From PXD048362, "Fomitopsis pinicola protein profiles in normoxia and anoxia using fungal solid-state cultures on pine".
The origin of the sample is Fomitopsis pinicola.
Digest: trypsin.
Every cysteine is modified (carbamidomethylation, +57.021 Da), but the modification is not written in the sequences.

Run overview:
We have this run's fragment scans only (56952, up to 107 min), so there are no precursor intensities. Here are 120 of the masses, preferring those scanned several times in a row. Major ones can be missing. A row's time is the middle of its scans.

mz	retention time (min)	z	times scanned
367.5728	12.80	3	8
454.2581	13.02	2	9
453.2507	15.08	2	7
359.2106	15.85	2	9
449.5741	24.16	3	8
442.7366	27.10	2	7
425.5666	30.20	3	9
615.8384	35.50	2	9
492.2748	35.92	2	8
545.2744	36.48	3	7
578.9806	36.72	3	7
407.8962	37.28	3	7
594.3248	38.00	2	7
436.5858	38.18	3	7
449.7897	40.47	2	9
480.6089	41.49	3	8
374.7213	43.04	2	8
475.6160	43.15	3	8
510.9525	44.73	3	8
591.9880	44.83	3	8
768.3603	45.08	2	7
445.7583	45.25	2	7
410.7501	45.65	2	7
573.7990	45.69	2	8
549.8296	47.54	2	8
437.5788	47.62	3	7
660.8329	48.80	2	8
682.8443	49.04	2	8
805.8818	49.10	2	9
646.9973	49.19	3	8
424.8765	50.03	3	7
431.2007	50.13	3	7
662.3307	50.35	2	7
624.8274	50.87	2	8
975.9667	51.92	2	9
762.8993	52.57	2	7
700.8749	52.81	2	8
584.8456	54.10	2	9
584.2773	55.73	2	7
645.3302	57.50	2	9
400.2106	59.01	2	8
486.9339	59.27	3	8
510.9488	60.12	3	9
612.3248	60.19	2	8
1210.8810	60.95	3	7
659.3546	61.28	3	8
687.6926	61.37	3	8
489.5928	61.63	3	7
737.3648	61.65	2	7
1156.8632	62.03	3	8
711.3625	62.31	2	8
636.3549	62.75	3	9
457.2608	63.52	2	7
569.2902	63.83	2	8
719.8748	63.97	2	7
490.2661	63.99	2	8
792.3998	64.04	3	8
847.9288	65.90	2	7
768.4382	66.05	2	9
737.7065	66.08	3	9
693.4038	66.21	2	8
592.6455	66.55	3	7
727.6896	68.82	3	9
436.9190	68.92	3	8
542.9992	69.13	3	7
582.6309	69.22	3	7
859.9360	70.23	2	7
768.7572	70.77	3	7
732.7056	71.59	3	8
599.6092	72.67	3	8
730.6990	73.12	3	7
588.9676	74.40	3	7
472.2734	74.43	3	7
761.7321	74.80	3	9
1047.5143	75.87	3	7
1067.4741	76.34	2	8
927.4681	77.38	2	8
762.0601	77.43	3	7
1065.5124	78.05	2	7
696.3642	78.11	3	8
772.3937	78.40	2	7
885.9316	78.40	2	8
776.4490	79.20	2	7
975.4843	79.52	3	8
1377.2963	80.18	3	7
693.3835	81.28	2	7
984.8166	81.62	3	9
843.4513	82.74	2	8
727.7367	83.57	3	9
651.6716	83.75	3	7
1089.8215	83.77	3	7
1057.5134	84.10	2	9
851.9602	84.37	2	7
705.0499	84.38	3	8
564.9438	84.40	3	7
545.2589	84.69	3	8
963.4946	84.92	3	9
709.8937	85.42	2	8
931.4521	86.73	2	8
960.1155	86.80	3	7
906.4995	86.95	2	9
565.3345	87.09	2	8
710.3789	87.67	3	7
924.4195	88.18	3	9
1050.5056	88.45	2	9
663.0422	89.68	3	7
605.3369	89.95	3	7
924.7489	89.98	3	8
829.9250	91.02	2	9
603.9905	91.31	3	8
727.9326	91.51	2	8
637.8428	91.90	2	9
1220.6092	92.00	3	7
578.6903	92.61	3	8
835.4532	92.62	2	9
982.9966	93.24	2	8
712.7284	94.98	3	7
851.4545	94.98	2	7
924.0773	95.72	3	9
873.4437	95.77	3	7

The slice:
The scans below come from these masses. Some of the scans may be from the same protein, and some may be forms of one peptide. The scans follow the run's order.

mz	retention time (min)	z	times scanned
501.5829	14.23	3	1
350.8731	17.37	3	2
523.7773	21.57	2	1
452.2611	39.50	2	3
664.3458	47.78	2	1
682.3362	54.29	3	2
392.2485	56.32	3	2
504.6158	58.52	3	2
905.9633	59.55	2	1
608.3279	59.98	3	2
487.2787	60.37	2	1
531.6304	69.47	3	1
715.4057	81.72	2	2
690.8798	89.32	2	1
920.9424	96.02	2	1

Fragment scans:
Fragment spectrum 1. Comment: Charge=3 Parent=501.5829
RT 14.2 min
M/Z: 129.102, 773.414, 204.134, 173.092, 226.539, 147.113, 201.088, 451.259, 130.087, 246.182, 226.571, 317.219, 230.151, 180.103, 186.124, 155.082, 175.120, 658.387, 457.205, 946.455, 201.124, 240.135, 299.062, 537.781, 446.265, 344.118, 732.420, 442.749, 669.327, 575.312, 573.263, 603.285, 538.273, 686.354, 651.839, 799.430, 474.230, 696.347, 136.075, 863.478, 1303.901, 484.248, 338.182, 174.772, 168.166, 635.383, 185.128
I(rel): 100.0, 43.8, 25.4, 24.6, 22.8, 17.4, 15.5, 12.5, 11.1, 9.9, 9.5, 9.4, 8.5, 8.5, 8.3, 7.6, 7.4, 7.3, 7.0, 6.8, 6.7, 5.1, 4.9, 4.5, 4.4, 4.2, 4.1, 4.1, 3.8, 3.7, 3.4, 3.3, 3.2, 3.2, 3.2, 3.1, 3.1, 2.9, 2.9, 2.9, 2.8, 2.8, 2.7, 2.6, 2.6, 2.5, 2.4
Ions assigned: 147.113 [y1 +K] | 246.182 [y2 +V] | 446.265 [y4 +AE] | 575.312 [y5 +E] | 946.455 [y9] | 537.781 [y10^2 +K] | 651.839 [y12^2 +VE] | 201.088 [b2 +AE] | 129.102 [y1-18] | 130.087 [y1-17] | 173.092 [a2]
Likeliest peptide: AEVEKADNAEAEVK
Posterior probability: 99%
Protein: BRO domain-containing protein 1 (FOMPIDRAFT_1014869, S8EG37, Fomitopsis schrenkii)

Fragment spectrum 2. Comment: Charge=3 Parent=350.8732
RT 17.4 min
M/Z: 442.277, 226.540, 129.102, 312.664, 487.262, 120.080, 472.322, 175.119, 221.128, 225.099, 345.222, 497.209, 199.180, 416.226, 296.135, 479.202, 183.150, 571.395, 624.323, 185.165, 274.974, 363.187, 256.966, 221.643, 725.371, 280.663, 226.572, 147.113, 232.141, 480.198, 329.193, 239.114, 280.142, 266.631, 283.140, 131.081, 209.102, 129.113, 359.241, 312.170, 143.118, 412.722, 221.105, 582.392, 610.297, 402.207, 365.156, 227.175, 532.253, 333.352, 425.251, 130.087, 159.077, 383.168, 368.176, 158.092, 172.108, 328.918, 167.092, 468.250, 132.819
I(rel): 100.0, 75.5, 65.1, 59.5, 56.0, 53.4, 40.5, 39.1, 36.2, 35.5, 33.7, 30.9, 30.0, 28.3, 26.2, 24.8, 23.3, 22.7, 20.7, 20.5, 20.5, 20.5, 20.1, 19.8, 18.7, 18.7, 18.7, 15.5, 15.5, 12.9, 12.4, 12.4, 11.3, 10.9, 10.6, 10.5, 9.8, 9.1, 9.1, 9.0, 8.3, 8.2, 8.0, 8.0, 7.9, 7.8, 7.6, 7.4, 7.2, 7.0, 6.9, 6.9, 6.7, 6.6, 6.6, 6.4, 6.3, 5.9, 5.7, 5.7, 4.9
Ions assigned: 175.119 [y1 +R] | 232.141 [y2 +G] | 329.193 [y3 +P] | 416.226 [y4 +S] | 487.262 [y5 +A] | 624.323 [y6 +H] | 312.664 [y6^2] | 725.371 [y7 +T] | 363.187 [y7^2] | 412.722 [y8^2 +V] | 227.175 [b2 +LL] | 158.092 [y1-17] | 312.170 [y3-17] | 199.180 [a2] | 296.135 [internal HAS] | 129.113 [imm. R]
Likeliest peptide: LLVTHASPGR
Posterior probability: 99%
Protein: DUF2433 domain-containing protein (FOMPIDRAFT_1131613, S8F289, Fomitopsis schrenkii)

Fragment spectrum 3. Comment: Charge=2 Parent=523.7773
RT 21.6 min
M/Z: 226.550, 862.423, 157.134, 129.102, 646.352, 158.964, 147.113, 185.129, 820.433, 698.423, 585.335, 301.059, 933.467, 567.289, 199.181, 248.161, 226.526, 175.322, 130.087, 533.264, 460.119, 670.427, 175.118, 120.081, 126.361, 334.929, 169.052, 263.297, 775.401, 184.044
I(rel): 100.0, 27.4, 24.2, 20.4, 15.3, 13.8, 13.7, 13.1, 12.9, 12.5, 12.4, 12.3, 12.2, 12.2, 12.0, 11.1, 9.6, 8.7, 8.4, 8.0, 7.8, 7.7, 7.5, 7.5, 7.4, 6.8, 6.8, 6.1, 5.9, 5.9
Ions assigned: 175.118 [y1 +R] | 533.264 [y4 +ETQ] | 646.352 [y5 +L] | 775.401 [y6 +E] | 862.423 [y7 +S] | 933.467 [y8 +A] | 185.129 [b2 +LA] | 157.134 [a2]
Likeliest peptide: LASELETQR
Posterior probability: 99%
Protein: BRO domain-containing protein 1 (FOMPIDRAFT_1014869, S8EG37, Fomitopsis schrenkii)

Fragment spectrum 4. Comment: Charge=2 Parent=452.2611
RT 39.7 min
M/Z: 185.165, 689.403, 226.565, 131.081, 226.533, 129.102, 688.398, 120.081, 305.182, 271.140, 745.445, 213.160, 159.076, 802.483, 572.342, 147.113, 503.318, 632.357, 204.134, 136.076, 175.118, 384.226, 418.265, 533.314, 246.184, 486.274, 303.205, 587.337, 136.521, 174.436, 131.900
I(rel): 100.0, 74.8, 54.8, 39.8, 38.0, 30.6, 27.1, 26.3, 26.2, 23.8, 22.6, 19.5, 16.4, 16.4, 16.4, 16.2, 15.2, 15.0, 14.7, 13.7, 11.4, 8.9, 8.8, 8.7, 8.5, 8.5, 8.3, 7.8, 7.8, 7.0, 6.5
Ions assigned: 147.113 [y1 +K] | 246.184 [y2 +V] | 303.205 [y3 +G] | 503.318 [y5 +SL] | 632.357 [y6 +E] | 745.445 [y7 +L] | 159.076 [b2 +SA] | 129.102 [y1-18] | 131.081 [a2]
Likeliest peptide: SALESLGVK
Posterior probability: 99%
Protein: BRO domain-containing protein 1 (FOMPIDRAFT_1014869, S8EG37, Fomitopsis schrenkii)

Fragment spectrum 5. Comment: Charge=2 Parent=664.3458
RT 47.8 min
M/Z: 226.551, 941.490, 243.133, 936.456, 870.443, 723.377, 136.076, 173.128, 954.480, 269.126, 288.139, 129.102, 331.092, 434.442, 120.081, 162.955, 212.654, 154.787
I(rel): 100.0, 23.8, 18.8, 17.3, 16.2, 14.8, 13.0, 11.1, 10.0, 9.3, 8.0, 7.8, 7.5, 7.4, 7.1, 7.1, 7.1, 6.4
Ions assigned: no assignments
Likeliest peptide: no peptide assigned

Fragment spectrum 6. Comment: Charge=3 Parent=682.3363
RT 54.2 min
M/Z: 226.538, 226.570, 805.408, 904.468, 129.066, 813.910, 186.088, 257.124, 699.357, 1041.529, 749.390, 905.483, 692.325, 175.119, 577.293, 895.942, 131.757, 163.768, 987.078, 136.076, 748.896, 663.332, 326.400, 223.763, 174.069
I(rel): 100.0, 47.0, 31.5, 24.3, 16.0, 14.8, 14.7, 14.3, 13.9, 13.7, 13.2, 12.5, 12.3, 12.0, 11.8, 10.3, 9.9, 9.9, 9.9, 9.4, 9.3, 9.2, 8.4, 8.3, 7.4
Ions assigned: 175.119 [y1 +R] | 577.293 [y5] | 692.325 [y6 +D] | 805.408 [y7 +I] | 904.468 [y8 +V] | 1041.529 [y9 +H] | 699.357 [y12^2 +ENL] | 748.896 [y13^2 +V] | 129.066 [b2 +AG] | 257.124 [b3 +Q] | 136.076 [imm. Y]
Likeliest peptide: AGQYEVENLHVIDEATTR
Posterior probability: 99%
Protein: DUF2433 domain-containing protein (FOMPIDRAFT_1131613, S8F289, Fomitopsis schrenkii)

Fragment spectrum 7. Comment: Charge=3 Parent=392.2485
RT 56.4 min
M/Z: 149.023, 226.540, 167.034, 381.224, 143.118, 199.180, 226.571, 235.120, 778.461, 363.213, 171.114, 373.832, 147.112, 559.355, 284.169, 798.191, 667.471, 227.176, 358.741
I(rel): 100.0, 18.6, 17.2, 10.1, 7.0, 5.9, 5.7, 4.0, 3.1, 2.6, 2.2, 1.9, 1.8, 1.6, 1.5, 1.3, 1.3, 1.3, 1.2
Ions assigned: 147.112 [y1 +K] | 284.169 [y2 +H] | 381.224 [y3 +P] | 778.461 [y8] | 227.176 [b2 +LL] | 363.213 [y3-18] | 199.180 [a2]
Likeliest peptide: LLGLGGALVPHK
Posterior probability: 90%
Protein: DUF2433 domain-containing protein (FOMPIDRAFT_1131613, S8F289, Fomitopsis schrenkii)

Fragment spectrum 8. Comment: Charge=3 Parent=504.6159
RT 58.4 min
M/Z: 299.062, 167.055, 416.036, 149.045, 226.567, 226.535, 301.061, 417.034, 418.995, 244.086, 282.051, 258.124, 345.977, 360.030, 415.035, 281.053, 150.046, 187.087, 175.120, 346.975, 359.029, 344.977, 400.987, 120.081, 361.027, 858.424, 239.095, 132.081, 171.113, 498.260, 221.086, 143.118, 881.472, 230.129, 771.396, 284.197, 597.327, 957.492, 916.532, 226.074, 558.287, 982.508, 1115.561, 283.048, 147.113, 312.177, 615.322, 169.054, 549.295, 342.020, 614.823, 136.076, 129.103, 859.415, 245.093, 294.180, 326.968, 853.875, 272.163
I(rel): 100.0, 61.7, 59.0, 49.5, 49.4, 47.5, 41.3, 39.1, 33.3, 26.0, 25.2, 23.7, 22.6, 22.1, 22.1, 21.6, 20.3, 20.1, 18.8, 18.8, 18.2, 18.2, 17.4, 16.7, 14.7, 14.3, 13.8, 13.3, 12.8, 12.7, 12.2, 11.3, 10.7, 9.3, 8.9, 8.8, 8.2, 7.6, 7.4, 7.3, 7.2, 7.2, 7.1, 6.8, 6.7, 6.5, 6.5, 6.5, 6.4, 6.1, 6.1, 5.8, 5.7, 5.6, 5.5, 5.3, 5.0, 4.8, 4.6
Ions assigned: 175.120 [y1 +R] | 771.396 [y6] | 858.424 [y7 +S] | 957.492 [y8 +V] | 1115.561 [y10 +GT] | 558.287 [y10^2] | 614.823 [y11^2 +L] | 171.113 [b2 +LG] | 284.197 [b3 +L] | 143.118 [a2] | 120.081 [imm. F] | 615.322 [y11^2 13C]
Likeliest peptide: LGLLGTVSHQFSPR
Posterior probability: 65%
Other contenders: IGLLGTVSHQFSPR (25%)
Mass alone cannot separate the I and L versions.
Protein: J domain-containing protein (FOMPIDRAFT_160083, S8E203, Fomitopsis schrenkii)

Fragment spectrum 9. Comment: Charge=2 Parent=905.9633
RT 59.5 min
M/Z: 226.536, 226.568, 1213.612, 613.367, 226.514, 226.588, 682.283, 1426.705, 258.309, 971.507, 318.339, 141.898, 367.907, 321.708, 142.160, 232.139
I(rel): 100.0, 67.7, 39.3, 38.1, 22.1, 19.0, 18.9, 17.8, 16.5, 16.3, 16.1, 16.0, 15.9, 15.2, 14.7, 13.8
Ions assigned: 613.367 [y5] | 1213.612 [y11] | 1426.705 [y14 +GGV]
Likeliest peptide: AIAEGGVGGEEEVPLEVR
Posterior probability: 60%
Protein: BRO domain-containing protein 1 (FOMPIDRAFT_1014869, S8EG37, Fomitopsis schrenkii), if the peptide is right

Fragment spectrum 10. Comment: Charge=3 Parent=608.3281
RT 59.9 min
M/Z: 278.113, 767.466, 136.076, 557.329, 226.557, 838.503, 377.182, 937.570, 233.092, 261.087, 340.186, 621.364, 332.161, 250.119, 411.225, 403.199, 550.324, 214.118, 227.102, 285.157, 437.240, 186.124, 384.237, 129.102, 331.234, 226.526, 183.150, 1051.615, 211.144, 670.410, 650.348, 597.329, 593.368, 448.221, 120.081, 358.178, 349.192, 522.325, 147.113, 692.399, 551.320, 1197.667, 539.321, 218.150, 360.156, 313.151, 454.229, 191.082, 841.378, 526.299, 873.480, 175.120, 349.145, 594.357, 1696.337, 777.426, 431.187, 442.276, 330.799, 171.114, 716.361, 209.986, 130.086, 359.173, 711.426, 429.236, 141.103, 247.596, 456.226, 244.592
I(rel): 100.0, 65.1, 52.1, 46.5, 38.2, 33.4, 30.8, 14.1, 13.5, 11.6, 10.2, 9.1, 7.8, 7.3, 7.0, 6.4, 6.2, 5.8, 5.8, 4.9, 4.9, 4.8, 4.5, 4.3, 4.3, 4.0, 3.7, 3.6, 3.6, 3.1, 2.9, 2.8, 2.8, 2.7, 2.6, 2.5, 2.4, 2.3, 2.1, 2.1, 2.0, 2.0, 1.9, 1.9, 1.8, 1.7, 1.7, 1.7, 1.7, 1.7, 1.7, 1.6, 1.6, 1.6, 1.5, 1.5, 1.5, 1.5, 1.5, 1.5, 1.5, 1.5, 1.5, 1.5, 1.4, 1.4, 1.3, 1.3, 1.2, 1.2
Ions assigned: 147.113 [y1 +K] | 526.299 [y4 +HEL] | 597.329 [y5 +A] | 873.480 [y7 +YI] | 437.240 [y7^2] | 1197.667 [y10 +PVQ] | 777.426 [y14^2] | 129.102 [y1-18] | 130.086 [y1-17] | 692.399 [y6-18] | 349.192 [b4-18] | 136.076 [imm. Y]
Likeliest peptide: ATPPTGTPVQYIAHELK
Posterior probability: 90%
Protein: Mitochondrial carrier (FOMPIDRAFT_1026390, S8DRS3, Fomitopsis schrenkii)
Likely interfering peptide: YNVAPLPELAK, 2+, precursor 607.84. Ions: 218.150 [y2] | 278.113 [b2] | 331.234 [y3] | 377.182 [b3] | 448.221 [b4] | 557.329 [y5] | 670.410 [y6] | 767.466 [y7] | 838.503 [y8] | 937.570 [y9] | 1051.615 [y10]

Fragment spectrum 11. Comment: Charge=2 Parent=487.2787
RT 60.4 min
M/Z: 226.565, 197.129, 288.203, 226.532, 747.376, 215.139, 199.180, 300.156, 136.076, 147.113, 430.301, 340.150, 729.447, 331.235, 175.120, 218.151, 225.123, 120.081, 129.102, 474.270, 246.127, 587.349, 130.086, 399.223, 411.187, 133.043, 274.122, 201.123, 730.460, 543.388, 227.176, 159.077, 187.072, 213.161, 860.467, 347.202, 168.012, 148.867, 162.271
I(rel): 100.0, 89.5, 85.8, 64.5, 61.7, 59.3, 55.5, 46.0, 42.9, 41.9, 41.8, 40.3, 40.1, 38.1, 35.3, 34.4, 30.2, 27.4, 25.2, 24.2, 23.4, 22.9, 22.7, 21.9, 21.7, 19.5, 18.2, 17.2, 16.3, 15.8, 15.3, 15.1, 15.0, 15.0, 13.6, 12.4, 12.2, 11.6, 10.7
Ions assigned: 175.120 [y1 +R] | 288.203 [y2 +I] | 474.270 [y4 +AD] | 587.349 [y5 +I] | 747.376 [y6 +C] | 860.467 [y7 +L] | 227.176 [b2 +LL] | 199.180 [a2] | 300.156 [internal IAD] | 133.043 [imm. C(cam)]
Likeliest peptide: LLCIADIR
Posterior probability: 99%
Protein: DUF2433 domain-containing protein (FOMPIDRAFT_1131613, S8F289, Fomitopsis schrenkii)
Likely interfering peptide: ELDALVIAK, 2+, precursor 486.29. Ions: 147.113 [y1] | 218.151 [y2] | 331.235 [y3] | 430.301 [y4] | 543.388 [y5] | 729.447 [y7]

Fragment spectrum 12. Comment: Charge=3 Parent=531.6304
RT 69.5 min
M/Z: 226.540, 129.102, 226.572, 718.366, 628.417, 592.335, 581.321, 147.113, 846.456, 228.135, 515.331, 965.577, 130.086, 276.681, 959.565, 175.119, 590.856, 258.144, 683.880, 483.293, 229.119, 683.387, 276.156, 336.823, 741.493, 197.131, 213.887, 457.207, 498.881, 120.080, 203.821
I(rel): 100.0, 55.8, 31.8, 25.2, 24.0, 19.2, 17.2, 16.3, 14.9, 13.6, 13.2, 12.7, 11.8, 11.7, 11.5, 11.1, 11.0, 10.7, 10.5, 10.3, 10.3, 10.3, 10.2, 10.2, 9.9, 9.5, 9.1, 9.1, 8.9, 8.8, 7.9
Ions assigned: 175.119 [y1 +R] | 515.331 [y4 +LLN] | 628.417 [y5 +L] | 741.493 [y6 +L] | 965.577 [y8 +SH] | 483.293 [y8^2] | 683.387 [y12^2] | 228.135 [b2 +VQ]
Likeliest peptide: VQADDVSHLLLLNR
Posterior probability: 90%
Protein: BRO domain-containing protein 1 (FOMPIDRAFT_1014869, S8EG37, Fomitopsis schrenkii)

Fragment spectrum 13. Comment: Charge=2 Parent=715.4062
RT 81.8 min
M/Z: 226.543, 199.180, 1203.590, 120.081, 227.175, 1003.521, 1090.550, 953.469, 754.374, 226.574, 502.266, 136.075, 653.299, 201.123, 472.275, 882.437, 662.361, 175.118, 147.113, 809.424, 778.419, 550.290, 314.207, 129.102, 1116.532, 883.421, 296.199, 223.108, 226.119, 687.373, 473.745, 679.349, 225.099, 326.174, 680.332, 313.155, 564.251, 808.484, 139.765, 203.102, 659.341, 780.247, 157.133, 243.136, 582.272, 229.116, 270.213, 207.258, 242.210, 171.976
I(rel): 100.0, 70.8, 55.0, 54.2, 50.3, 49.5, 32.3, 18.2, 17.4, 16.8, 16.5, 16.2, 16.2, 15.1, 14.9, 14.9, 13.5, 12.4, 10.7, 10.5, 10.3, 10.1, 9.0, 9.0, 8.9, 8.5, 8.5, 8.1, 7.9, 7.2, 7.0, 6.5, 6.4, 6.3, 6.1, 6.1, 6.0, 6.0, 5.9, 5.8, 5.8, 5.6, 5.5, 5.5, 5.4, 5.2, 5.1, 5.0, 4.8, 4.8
Ions assigned: 175.118 [y1 +R] | 550.290 [y4 +EVF] | 679.349 [y5 +E] | 778.419 [y6 +V] | 1003.521 [y8 +PQ] | 502.266 [y8^2] | 1090.550 [y9 +S] | 227.175 [b2 +LL] | 199.180 [a2] | 120.081 [imm. F]
Likeliest peptide: LLLSPQVEEVFR
Posterior probability: 99%
Protein: BRO domain-containing protein 1 (FOMPIDRAFT_1014869, S8EG37, Fomitopsis schrenkii)
Likely interfering peptide: IISYAQGFMLMR, 2+, precursor 715.37. Ions: 314.207 [b3] | 754.374 [y6] | 882.437 [y7] | 953.469 [y8] | 1116.532 [y9]

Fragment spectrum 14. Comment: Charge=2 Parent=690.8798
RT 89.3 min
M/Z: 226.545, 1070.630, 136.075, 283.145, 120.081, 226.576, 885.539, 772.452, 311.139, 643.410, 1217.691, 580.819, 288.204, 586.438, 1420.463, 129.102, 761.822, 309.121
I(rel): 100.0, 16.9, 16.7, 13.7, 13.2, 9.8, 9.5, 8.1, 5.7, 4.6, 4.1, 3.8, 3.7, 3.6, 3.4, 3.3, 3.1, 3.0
Ions assigned: 288.204 [y2 +LR] | 643.410 [y5 +LLE] | 772.452 [y6 +E] | 885.539 [y7 +L] | 1070.630 [y9 +GQ] | 1217.691 [y10 +F] | 311.139 [b2 +YF] | 283.145 [a2] | 120.081 [imm. F] | 136.075 [imm. Y]
Likeliest peptide: YFGQLELLELR
Posterior probability: 99%
Protein: BRO domain-containing protein 1 (FOMPIDRAFT_1014869, S8EG37, Fomitopsis schrenkii)

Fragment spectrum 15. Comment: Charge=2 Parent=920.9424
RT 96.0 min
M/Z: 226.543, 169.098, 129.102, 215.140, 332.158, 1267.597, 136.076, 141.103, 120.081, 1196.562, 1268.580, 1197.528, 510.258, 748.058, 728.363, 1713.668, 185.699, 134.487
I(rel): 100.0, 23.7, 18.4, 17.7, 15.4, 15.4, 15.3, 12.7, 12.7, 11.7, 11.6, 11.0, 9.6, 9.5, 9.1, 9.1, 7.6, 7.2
Ions assigned: 510.258 [y4] | 728.363 [y6 +AF] | 1196.562 [y10] | 1267.597 [y11 +A] | 129.102 [y1-18] | 215.140 [a2] | 332.158 [internal PAY] | 120.081 [imm. F] | 136.076 [imm. Y]
Likeliest peptide: EIPAYAGFYTAFEFSK
Posterior probability: 90%
Protein: Mitochondrial carrier (FOMPIDRAFT_1026390, S8DRS3, Fomitopsis schrenkii)

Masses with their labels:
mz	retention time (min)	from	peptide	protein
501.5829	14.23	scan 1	AEVEKADNAEAEVK	BRO domain-containing protein 1 (S8EG37)
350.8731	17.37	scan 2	LLVTHASPGR	DUF2433 domain-containing protein (S8F289)
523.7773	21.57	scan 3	LASELETQR	BRO domain-containing protein 1 (S8EG37)
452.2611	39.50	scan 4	SALESLGVK	BRO domain-containing protein 1 (S8EG37)
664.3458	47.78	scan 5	not assigned	-
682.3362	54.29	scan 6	AGQYEVENLHVIDEATTR	DUF2433 domain-containing protein (S8F289)
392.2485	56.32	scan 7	LLGLGGALVPHK	DUF2433 domain-containing protein (S8F289)
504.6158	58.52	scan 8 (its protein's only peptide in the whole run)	LGLLGTVSHQFSPR (I or L uncertain)	J domain-containing protein (S8E203) (rests on one peptide)
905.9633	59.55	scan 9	AIAEGGVGGEEEVPLEVR (uncertain)	BRO domain-containing protein 1 (S8EG37), if the peptide is right
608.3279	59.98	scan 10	ATPPTGTPVQYIAHELK	Mitochondrial carrier (S8DRS3)
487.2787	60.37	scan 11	LLCIADIR	DUF2433 domain-containing protein (S8F289)
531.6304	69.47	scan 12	VQADDVSHLLLLNR	BRO domain-containing protein 1 (S8EG37)
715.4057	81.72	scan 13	LLLSPQVEEVFR	BRO domain-containing protein 1 (S8EG37)
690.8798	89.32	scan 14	YFGQLELLELR	BRO domain-containing protein 1 (S8EG37)
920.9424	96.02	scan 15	EIPAYAGFYTAFEFSK	Mitochondrial carrier (S8DRS3)

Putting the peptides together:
- Scans 1, 3, 4, 12, 13 and 14: 6 peptides of BRO domain-containing protein 1 (FOMPIDRAFT_1014869, S8EG37, Fomitopsis schrenkii). These scans cover residues 70-80, 394-416, 545-556, 619-632 and 753-761 of its 1028 residues. Scan 9 may belong here too.
- Scans 2, 6, 7 and 11: 4 peptides of DUF2433 domain-containing protein (FOMPIDRAFT_1131613, S8F289, Fomitopsis schrenkii). These scans cover residues 40-47, 159-176, 187-198 and 241-250 of its 713 residues.
- Scans 10 and 15: 2 peptides of Mitochondrial carrier (FOMPIDRAFT_1026390, S8DRS3, Fomitopsis schrenkii). These scans cover residues 163-178 and 223-239 of its 285 residues.